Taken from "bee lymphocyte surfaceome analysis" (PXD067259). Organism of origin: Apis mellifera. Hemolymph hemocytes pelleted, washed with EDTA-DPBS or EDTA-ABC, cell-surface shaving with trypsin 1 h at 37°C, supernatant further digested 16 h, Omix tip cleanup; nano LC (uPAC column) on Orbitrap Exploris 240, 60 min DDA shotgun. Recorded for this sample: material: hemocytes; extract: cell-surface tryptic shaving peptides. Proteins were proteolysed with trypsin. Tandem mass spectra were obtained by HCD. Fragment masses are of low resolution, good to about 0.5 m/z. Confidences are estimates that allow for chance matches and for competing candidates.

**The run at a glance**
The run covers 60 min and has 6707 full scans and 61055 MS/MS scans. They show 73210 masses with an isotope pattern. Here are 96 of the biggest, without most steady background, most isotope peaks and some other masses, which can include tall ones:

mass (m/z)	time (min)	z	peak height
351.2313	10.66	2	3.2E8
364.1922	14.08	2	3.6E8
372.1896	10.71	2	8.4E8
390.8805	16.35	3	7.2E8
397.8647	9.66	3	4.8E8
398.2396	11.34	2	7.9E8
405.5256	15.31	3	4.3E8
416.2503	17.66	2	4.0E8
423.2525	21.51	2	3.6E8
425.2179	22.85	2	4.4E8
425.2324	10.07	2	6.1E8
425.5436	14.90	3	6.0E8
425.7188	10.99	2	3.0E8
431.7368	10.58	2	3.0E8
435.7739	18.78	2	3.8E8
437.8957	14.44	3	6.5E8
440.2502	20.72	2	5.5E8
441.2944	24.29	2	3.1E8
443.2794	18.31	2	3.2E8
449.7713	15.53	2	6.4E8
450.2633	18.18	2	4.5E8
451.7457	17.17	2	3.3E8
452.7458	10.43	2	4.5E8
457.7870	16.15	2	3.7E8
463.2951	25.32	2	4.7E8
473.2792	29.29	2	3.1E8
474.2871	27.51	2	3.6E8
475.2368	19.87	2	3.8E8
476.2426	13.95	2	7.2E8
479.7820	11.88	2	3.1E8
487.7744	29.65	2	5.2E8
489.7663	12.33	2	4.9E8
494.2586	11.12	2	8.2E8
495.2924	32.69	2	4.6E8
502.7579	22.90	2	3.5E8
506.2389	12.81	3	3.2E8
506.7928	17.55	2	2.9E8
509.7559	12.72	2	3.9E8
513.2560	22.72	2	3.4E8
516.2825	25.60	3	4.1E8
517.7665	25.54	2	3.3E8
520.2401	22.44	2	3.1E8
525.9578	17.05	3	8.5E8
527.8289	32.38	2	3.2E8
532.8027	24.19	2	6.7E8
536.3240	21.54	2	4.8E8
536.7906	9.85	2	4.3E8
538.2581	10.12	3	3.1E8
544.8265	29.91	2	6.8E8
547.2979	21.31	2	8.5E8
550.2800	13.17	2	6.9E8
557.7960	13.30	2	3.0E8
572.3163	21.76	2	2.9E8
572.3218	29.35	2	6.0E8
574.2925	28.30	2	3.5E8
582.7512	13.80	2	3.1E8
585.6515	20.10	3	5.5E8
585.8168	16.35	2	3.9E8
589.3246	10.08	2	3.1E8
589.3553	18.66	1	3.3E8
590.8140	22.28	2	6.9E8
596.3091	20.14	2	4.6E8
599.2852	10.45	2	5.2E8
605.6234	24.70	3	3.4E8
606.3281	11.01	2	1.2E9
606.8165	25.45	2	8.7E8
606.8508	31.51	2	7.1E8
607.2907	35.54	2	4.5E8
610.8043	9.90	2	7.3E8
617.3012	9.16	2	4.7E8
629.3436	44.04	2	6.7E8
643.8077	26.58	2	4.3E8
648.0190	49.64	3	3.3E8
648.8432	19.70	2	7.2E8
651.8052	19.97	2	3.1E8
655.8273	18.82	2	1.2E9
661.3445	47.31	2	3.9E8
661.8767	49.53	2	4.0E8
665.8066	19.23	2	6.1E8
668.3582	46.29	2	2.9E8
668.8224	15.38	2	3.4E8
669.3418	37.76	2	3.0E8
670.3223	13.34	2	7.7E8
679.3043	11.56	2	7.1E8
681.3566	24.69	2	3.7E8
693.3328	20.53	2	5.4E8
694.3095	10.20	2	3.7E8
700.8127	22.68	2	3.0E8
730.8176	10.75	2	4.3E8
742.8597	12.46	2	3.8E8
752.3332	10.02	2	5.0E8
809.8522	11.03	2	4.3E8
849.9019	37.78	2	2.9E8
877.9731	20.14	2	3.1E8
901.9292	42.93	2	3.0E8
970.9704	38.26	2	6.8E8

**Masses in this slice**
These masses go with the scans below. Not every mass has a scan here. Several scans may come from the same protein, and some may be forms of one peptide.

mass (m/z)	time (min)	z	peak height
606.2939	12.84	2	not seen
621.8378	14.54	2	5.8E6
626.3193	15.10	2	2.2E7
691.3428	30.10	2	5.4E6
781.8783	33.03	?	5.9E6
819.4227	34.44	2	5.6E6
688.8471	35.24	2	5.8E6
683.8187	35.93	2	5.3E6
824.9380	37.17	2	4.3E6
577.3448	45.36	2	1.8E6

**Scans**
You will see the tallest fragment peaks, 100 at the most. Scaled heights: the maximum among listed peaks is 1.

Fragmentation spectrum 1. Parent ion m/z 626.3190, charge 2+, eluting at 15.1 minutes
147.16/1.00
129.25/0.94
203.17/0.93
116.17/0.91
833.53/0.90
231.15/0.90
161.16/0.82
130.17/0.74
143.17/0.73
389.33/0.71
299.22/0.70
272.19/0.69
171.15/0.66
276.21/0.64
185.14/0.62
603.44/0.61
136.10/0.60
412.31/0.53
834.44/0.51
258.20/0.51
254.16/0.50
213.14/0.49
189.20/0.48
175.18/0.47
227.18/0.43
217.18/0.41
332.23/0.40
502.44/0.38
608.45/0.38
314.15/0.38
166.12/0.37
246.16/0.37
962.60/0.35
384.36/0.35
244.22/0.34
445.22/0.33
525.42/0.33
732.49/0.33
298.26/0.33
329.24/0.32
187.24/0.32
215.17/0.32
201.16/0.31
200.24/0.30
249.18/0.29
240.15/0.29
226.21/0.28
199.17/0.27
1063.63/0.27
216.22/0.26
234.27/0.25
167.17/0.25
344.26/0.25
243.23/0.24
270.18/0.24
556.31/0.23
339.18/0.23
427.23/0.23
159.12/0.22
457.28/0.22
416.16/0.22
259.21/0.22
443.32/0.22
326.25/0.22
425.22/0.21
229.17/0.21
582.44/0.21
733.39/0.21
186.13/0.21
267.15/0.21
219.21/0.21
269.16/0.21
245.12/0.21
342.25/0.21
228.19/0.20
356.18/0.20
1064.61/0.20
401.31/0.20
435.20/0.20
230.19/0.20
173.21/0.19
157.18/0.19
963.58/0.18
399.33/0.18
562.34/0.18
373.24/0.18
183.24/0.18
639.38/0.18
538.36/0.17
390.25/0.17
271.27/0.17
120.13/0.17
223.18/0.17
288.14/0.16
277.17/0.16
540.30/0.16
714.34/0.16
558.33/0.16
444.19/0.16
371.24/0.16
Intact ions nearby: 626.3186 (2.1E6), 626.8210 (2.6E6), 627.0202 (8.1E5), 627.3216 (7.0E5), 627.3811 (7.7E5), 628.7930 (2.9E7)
Explained peaks:
y1 +K	147.16
y2 +E	276.21
y3 +L	389.33
y4 +L	502.44
y5 +T	603.44
y6 +E	732.49
y7 +T	833.53
y8 +E	962.60
y9 +T	1063.63
b2 +ST	189.20
y3-H2O	371.24
b2-H2O	171.15
b3-H2O	272.19
b4-H2O	401.31
a2	161.16
y3 13C	390.25
y7 13C	834.44
y8 13C	963.58
y9 13C	1064.61
Sequences that fit:
1. STTETETLLEK [0.99]

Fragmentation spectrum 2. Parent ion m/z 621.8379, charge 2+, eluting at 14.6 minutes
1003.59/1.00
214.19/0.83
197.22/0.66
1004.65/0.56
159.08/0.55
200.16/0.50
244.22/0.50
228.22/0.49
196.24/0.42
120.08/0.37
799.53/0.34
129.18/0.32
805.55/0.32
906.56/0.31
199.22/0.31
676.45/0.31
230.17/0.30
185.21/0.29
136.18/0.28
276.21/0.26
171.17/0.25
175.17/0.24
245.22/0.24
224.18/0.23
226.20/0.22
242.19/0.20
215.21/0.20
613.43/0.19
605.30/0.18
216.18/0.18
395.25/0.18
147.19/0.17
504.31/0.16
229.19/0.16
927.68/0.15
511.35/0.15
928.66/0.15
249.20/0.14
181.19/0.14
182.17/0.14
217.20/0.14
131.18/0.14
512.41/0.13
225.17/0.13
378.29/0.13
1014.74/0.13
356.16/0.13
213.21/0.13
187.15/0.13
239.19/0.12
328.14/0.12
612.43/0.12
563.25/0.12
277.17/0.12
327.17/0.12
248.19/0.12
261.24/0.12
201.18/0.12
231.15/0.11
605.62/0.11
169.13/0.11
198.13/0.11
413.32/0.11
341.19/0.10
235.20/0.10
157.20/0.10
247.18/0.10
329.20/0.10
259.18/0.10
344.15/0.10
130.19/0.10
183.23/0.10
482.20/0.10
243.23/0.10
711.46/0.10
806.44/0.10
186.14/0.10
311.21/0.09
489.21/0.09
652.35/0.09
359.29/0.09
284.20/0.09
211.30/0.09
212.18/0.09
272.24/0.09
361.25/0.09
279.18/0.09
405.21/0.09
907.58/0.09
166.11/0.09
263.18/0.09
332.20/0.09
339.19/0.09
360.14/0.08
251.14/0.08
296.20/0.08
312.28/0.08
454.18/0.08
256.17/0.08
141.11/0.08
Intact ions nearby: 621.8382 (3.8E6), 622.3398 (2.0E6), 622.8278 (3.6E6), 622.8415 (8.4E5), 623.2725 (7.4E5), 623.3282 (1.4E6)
Explained peaks:
y1 +K	147.19
y2 +P	244.22
y4 +PL	454.18
y5 +G	511.35
y6 +T	612.43
y7 +V	711.46
b2 +TG	159.08
b3 +A	230.17
y1-H2O	129.18
y2-H2O	226.20
b2-H2O	141.11
b5-H2O	356.16
a2	131.18
Sequences that fit:
1. TGASGASVTGPLPK [0.90]

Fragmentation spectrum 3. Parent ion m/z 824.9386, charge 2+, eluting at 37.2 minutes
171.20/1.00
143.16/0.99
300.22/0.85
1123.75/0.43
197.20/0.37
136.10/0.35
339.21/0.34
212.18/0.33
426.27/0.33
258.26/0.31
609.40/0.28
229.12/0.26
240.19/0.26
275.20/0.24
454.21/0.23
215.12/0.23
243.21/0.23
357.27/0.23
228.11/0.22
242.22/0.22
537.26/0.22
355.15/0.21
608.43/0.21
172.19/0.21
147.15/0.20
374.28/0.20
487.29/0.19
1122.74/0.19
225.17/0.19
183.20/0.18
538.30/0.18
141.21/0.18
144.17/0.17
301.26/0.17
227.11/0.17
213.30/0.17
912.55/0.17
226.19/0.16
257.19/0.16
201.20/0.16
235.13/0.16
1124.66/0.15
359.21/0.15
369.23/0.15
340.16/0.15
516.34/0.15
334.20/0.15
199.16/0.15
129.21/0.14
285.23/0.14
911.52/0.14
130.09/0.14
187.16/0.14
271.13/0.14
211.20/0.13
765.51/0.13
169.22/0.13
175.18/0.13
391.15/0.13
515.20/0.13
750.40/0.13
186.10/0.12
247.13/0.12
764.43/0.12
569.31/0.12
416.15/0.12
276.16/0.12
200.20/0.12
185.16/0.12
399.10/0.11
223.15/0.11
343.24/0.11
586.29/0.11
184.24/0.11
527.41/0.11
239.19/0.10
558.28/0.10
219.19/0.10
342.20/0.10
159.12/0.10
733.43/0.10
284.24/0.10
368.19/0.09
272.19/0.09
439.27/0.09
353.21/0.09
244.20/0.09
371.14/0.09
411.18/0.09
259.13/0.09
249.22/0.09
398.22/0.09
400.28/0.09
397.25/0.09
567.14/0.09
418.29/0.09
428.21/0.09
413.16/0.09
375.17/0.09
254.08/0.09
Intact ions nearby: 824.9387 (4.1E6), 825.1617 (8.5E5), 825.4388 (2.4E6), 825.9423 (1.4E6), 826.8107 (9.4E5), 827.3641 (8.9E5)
Explained peaks:
y1 +K	147.15
y2 +Q	275.20
y3 +V	374.28
y4 +Y	537.26
y5 +A	608.43
y7 +GV	764.43
y8 +F	911.52
y10 +PN	1122.74
b2 +AV	171.20
b3 +E	300.22
b5 +LN	527.41
y2-H2O	257.19
y3-NH3	357.27
a2	143.16
imm(Y)	136.10
Sequences that fit:
1. AVELNPNFGVAYVQK [0.99]

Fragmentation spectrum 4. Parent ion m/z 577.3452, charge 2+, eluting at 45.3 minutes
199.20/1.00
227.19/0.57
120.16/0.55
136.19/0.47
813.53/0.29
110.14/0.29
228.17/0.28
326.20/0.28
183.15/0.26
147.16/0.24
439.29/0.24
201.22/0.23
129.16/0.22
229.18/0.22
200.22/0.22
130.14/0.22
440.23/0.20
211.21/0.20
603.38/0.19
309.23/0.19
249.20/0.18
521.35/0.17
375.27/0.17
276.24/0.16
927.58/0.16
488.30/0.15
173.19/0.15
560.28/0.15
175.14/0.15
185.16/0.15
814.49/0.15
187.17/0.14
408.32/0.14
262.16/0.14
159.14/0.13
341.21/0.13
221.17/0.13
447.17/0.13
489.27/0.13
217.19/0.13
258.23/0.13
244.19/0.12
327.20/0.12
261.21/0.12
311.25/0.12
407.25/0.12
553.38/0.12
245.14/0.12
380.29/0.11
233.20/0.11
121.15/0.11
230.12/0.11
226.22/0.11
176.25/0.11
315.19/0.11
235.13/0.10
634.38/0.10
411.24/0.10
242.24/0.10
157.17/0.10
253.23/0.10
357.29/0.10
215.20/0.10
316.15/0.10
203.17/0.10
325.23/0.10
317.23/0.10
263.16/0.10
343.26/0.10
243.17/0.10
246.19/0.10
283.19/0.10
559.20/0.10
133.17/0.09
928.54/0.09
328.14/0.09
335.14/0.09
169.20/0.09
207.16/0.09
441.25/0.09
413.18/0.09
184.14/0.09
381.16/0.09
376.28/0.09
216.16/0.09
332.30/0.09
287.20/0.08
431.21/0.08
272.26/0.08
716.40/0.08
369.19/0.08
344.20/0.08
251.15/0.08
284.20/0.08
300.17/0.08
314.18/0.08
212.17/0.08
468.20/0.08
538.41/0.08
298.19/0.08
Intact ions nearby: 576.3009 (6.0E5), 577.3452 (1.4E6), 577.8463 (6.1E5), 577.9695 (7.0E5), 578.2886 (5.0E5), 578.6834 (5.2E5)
Explained peaks:
y1 +K	147.16
y2 +E	276.24
y3 +V	375.27
y4 +I	488.30
y5 +D	603.38
y6 +L	716.40
y7 +P	813.53
y8 +N	927.58
b2 +LL	227.19
b3 +N	341.21
y1-H2O	129.16
y2-H2O	258.23
y3-H2O	357.29
a2	199.20
y7 13C	814.49
y8 13C	928.54
Sequences that fit:
1. LLNPLDIVEK [0.99]

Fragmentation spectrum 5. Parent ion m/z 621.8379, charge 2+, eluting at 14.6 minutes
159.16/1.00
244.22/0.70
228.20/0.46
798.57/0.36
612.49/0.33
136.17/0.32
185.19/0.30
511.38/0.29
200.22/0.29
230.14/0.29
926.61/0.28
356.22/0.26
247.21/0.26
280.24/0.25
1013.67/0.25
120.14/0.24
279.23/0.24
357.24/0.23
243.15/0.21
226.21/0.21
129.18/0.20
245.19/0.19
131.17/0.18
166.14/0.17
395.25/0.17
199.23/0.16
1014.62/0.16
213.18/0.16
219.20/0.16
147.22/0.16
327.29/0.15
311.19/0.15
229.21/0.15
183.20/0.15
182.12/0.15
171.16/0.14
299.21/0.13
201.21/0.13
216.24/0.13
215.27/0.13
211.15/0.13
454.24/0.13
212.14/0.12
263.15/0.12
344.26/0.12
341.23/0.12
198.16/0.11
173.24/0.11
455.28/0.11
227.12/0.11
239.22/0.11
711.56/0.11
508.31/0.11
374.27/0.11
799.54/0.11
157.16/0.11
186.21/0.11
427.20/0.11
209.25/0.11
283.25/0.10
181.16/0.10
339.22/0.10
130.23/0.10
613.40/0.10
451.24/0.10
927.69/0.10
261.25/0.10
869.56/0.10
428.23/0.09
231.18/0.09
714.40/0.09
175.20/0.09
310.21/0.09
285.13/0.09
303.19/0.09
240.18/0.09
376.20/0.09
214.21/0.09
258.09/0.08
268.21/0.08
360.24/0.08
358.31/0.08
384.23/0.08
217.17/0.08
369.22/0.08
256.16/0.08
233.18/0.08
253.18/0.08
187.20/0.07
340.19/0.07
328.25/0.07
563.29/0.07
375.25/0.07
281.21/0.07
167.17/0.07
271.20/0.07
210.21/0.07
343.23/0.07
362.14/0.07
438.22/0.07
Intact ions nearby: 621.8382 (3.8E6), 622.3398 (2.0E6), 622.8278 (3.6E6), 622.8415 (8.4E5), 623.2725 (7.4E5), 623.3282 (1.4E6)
Same precursor as scan 2 and at about the same time. The peaks in common include scan 2's b2, b3, y1, y2, y4, y5, y6 and y7.
Explained peaks:
y1 +K	147.22
y2 +P	244.22
y4 +PL	454.24
y5 +G	511.38
y6 +T	612.49
y7 +V	711.56
y8 +S	798.57
y9 +A	869.56
y10 +G	926.61
y11 +S	1013.67
b2 +TG	159.16
b3 +A	230.14
b5 +SG	374.27
y1-H2O	129.18
y2-H2O	226.21
b4-H2O	299.21
b5-H2O	356.22
b6-H2O	427.20
b9-H2O	714.40
a2	131.17
y8 13C	799.54
y10 13C	927.69
y11 13C	1014.62
Sequences that fit:
1. TGASGASVTGPLPK [0.99]

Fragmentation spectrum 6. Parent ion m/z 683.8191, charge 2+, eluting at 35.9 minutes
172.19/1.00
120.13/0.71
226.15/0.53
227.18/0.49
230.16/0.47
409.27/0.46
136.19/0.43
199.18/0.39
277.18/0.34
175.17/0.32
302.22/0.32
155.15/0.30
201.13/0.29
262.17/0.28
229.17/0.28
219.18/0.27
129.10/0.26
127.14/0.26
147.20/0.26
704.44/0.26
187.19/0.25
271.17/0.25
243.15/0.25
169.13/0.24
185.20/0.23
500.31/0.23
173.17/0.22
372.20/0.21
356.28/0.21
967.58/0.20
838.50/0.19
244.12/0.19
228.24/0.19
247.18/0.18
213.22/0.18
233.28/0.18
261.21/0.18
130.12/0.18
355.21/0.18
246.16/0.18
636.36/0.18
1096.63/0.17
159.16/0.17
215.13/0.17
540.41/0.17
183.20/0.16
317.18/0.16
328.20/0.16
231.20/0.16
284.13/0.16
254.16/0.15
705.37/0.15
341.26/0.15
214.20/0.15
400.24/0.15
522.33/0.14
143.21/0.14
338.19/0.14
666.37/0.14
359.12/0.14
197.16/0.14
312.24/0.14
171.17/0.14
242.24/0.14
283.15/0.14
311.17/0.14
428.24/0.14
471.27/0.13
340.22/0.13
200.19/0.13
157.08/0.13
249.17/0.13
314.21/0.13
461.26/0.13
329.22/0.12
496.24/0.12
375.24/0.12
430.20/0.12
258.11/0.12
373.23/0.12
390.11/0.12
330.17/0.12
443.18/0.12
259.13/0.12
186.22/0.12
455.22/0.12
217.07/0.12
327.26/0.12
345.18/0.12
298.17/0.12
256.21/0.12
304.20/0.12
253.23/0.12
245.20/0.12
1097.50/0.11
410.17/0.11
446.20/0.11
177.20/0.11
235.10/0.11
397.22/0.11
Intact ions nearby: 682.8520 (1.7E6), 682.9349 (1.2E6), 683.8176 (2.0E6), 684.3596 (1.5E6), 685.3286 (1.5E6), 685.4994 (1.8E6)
Explained peaks:
y1 +K	147.20
y2 +D	262.17
y3 +F	409.27
y4 +L	522.33
y5 +N	636.36
y7 +AM	838.50
y8 +E	967.58
y9 +E	1096.63
b2 +GN	172.19
b3 +V	271.17
b4 +E	400.24
b2-NH3	155.15
b3-H2O	253.23
b3-NH3	254.16
a3	243.15
a4	372.20
imm(F)	120.13
y3 13C	410.17
y9 13C	1097.50
Sequences that fit:
1. GNVEEAMNLFDK [0.99]

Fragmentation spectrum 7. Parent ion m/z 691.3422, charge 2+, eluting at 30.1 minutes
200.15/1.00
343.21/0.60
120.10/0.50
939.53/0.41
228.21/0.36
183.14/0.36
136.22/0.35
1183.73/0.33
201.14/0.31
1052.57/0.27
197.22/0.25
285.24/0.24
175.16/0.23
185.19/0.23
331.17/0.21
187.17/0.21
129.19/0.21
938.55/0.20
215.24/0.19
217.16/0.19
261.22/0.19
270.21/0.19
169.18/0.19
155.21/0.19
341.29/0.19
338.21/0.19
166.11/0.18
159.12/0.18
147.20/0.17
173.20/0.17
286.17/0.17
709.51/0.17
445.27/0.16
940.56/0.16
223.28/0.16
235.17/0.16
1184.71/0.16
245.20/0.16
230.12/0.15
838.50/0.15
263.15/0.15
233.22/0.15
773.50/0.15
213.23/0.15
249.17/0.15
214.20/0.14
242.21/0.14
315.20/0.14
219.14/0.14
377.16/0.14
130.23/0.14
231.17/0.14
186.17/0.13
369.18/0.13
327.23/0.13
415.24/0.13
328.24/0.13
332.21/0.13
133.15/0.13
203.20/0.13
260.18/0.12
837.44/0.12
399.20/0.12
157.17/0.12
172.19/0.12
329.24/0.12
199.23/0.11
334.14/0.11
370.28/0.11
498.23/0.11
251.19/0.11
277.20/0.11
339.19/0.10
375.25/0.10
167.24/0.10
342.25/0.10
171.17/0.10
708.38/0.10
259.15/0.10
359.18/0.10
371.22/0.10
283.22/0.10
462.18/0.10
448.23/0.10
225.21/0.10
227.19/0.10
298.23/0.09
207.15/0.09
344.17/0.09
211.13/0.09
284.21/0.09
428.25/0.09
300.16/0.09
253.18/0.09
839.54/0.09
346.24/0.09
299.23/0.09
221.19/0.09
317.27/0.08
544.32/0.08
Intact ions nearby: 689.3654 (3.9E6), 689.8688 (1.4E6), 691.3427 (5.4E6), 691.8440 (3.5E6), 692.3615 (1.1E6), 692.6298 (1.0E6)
Explained peaks:
y1 +R	175.16
y2 +Y	338.21
y5 +LQE	708.38
y6 +E	837.44
y7 +T	938.55
b2 +AQ	200.15
b3 +M	331.17
y1-H2O	157.17
b2-NH3	183.14
a2	172.19
imm(Y)	136.22
Sequences that fit:
1. AQMLTELQEYR [0.90]

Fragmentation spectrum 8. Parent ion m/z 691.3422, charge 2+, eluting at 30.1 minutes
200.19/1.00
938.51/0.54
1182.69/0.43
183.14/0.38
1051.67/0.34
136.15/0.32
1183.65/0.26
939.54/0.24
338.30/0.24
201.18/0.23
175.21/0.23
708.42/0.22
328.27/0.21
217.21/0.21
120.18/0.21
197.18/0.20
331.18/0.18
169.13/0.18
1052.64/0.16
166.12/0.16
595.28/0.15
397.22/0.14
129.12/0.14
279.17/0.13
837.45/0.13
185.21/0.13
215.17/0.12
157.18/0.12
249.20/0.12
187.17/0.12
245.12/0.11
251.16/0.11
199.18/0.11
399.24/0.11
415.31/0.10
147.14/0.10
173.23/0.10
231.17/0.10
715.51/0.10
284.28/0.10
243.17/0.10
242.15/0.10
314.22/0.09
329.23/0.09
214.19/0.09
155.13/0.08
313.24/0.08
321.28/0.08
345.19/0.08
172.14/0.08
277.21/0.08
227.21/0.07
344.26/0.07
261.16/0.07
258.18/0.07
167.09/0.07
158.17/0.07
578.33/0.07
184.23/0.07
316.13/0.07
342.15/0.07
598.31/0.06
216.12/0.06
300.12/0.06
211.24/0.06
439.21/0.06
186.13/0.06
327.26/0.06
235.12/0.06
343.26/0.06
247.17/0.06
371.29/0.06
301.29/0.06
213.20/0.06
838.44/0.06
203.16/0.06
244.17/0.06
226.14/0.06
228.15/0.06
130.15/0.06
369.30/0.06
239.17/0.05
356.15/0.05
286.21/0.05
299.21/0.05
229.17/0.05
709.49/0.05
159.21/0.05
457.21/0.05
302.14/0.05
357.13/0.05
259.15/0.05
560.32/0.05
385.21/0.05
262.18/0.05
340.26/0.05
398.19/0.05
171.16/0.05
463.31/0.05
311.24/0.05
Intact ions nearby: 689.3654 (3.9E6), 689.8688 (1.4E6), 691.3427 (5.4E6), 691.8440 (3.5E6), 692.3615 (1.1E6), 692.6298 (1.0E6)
Same precursor as scan 7 and at about the same time. The peaks in common include that scan's b2, b3, y1, y2, y5, y6 and y7.
Explained peaks:
y1 +R	175.21
y2 +Y	338.30
y4 +QE	595.28
y5 +L	708.42
y6 +E	837.45
y7 +T	938.51
y8 +L	1051.67
y9 +M	1182.69
b2 +AQ	200.19
b3 +M	331.18
y1-H2O	157.18
y2-NH3	321.28
y4-NH3	578.33
b2-NH3	183.14
b3-H2O	313.24
b3-NH3	314.22
a2	172.14
imm(Y)	136.15
y5 13C	709.49
y6 13C	838.44
y7 13C	939.54
y8 13C	1052.64
y9 13C	1183.65
Sequences that fit:
1. AQMLTELQEYR [0.99]

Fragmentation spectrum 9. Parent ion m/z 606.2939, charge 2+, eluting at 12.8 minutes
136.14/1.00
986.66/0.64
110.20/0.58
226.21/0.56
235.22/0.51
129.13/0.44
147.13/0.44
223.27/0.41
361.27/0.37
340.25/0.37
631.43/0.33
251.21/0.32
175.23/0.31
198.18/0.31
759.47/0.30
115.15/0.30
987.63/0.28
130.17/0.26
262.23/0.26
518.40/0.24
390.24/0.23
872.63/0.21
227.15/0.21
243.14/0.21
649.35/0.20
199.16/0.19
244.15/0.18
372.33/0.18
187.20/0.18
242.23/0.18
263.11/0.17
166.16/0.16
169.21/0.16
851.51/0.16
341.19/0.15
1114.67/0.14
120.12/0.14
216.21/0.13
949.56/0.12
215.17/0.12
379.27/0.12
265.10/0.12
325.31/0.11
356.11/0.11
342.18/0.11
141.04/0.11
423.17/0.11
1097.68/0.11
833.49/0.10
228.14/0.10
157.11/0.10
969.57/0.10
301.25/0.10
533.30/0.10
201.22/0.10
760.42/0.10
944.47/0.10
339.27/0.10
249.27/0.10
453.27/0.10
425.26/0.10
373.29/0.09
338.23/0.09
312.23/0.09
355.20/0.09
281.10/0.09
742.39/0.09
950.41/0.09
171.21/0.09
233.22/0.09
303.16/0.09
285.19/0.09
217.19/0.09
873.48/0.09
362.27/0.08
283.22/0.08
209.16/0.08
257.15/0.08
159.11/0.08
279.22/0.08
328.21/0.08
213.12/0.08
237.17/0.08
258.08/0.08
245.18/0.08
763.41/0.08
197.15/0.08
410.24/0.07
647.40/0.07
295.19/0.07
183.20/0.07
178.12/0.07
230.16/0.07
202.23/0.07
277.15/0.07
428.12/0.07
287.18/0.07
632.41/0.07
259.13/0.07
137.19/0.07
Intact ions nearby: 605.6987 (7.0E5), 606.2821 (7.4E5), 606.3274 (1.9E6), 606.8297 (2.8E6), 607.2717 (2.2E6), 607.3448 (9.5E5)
Explained peaks:
y1 +K	147.13
y2 +D	262.23
y3 +V	361.27
y5 +GD	533.30
y6 +N	647.40
b2 +HL	251.21
b3 +Q	379.27
b5++ +WN	340.25
b7 +GD	851.51
y1-H2O	129.13
y8-NH3	944.47
b2-H2O	233.22
a2	223.27
y7 or b7-H2O	833.49
imm(W)	159.11
Sequences that fit:
1. HLQWNGDVDK [0.99]

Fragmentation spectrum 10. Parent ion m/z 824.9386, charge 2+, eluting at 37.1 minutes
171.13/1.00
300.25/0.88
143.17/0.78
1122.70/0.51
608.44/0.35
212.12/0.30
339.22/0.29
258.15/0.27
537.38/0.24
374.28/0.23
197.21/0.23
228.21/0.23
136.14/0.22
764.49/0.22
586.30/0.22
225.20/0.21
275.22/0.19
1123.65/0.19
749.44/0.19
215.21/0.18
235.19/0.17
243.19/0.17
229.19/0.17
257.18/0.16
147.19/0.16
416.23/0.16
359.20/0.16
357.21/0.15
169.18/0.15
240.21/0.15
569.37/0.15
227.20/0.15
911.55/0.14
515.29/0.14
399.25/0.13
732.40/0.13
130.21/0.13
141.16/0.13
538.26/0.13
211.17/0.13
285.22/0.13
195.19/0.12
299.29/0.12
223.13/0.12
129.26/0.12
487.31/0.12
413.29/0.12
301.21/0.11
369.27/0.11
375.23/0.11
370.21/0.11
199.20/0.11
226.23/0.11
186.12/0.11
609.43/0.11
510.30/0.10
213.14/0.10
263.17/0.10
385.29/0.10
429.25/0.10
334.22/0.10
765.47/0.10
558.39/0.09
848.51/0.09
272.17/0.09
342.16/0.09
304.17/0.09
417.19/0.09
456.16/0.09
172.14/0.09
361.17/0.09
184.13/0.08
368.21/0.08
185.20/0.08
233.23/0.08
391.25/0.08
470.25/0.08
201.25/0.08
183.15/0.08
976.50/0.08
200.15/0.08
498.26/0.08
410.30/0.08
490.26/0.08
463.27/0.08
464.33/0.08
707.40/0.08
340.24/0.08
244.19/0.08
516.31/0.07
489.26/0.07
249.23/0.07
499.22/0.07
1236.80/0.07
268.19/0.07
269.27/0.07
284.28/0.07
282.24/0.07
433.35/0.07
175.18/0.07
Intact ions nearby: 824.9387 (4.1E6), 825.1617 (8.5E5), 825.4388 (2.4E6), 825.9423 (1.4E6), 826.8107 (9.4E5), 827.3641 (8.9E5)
The same precursor as scan 3 and at about the same time. Recurring here: that scan's y1, y2, y3, y4, y5, y7, y8 and y10.
Explained peaks:
y1 +K	147.19
y2 +Q	275.22
y3 +V	374.28
y4 +Y	537.38
y5 +A	608.44
y6 +V	707.40
y7 +G	764.49
y8 +F	911.55
y10 +PN	1122.70
y11 +N	1236.80
b2 +AV	171.13
b3 +E	300.25
b4 +L	413.29
y2-H2O	257.18
b3-H2O	282.24
b5-NH3	510.30
a2	143.17
a3	272.17
a4	385.29
imm(Y)	136.14
y5 13C	609.43
y7 13C	765.47
y10 13C	1123.65
Sequences that fit:
1. AVELNPNFGVAYVQK [0.99]

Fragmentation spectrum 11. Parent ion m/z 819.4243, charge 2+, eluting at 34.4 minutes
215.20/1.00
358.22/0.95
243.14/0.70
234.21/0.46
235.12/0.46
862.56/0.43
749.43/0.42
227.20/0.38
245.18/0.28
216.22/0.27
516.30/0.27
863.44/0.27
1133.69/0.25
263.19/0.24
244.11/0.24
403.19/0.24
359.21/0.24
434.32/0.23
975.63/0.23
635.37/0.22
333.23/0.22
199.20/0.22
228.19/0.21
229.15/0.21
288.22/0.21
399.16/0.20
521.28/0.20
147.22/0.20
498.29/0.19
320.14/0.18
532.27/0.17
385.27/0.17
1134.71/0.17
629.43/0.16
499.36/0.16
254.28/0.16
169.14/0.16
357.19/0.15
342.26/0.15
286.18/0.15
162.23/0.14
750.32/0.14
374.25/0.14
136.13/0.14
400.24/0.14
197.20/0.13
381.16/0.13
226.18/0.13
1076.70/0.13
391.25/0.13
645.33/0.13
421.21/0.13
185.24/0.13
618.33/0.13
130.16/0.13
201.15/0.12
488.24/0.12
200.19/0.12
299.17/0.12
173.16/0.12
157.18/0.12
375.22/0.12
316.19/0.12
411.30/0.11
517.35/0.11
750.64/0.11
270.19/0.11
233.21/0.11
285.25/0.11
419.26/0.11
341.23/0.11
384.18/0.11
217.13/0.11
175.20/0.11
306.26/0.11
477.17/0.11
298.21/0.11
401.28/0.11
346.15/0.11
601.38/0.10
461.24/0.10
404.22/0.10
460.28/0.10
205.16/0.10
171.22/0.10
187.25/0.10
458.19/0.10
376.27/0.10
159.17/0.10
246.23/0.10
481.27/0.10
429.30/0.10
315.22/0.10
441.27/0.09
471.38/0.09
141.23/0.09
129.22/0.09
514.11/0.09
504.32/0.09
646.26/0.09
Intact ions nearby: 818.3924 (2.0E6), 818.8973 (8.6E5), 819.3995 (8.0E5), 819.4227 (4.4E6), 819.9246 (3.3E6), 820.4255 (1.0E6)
Explained peaks:
y1 +K	147.22
y2 +S	234.21
y3 +V	333.23
y4 +T	434.32
y5 +S	521.28
y6 +N	635.37
y7 +N	749.43
y8 +I	862.56
y9 +I	975.63
y10 +T	1076.70
y11 +G	1133.69
b2 +LE	243.14
b3 +D	358.22
y1-NH3	130.16
y3-H2O	315.22
y5-NH3	504.32
y6-NH3	618.33
b6-H2O	645.33
a2	215.20
b3 13C	359.21
y7 13C	750.32
y8 13C	863.44
y11 13C	1134.71
Sequences that fit:
1. LEDFGTIINNSTVSK [0.99]

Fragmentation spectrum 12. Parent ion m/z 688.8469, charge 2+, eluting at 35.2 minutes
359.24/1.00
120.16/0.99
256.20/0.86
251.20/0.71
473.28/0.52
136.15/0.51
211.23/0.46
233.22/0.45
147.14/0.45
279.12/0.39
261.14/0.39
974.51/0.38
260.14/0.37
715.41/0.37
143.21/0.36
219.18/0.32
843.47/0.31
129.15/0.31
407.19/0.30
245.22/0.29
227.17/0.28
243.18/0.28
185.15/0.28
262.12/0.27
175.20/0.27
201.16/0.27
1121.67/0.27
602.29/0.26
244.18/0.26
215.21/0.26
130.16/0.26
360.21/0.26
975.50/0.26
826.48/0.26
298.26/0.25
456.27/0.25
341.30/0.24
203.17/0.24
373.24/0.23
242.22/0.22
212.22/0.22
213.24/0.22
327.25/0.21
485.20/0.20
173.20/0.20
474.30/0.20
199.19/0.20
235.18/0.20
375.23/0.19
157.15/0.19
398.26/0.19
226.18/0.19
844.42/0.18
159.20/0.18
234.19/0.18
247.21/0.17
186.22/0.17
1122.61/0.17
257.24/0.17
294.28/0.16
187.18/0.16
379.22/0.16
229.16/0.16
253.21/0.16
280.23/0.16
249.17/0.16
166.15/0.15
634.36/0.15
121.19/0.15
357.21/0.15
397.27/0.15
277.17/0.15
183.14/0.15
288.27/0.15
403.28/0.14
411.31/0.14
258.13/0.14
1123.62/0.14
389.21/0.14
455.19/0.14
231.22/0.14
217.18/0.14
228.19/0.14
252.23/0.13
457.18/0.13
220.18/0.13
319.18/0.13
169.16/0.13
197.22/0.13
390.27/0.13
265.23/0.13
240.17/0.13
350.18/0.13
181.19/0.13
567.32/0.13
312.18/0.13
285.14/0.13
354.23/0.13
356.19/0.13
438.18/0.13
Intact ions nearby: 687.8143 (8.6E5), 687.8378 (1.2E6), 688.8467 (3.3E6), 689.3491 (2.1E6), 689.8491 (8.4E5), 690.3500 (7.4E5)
Explained peaks:
y1 +K	147.14
y3 +PD	359.24
y4 +N	473.28
y5 +E	602.29
y6 +L	715.41
y7 +Q	843.47
y8 +M	974.51
y9 +F	1121.67
b2 +AA	143.21
b3 +L	256.20
b4 +F	403.28
y1-H2O	129.15
y4-NH3	456.27
y7-NH3	826.48
imm(F)	120.16
y3 13C	360.21
y4 13C	474.30
y7 13C	844.42
y8 13C	975.50
y9 13C	1122.61
Sequences that fit:
1. AALFMQLENPDK [0.99]

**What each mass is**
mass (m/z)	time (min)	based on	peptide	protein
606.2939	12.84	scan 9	HLQWNGDVDK	Mitochondrial import receptor subunit TOM70 (A0A7M7FYV5)
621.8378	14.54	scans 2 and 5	TGASGASVTGPLPK	Mitochondrial import receptor subunit TOM70 (A0A7M7FYV5)
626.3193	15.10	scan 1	STTETETLLEK	Mitochondrial import receptor subunit TOM70 (A0A7M7FYV5)
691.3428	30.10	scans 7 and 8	AQMLTELQEYR	Mitochondrial import receptor subunit TOM70 (A0A7M7FYV5)
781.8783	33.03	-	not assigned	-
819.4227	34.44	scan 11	LEDFGTIINNSTVSK	Mitochondrial import receptor subunit TOM70 (A0A7M7FYV5)
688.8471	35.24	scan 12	AALFMQLENPDK	Mitochondrial import receptor subunit TOM70 (A0A7M7FYV5)
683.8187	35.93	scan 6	GNVEEAMNLFDK	Mitochondrial import receptor subunit TOM70 (A0A7M7FYV5)
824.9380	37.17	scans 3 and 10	AVELNPNFGVAYVQK	Mitochondrial import receptor subunit TOM70 (A0A7M7FYV5)
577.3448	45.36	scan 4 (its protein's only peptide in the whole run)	LLNPLDIVEK	Sec1 family domain-containing protein 2 isoform X1 (A0A7M7RBX3) (rests on one peptide)

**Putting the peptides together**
- Scans 1, 2, 3, 5, 6, 7, 8, 9, 10, 11 and 12: 8 peptides of Mitochondrial import receptor subunit TOM70 (726081, A0A7M7FYV5). These scans cover residues 2-15, 75-85, 312-326, 337-348, 390-404, 446-456, 483-492 and 522-533 of its 576 residues.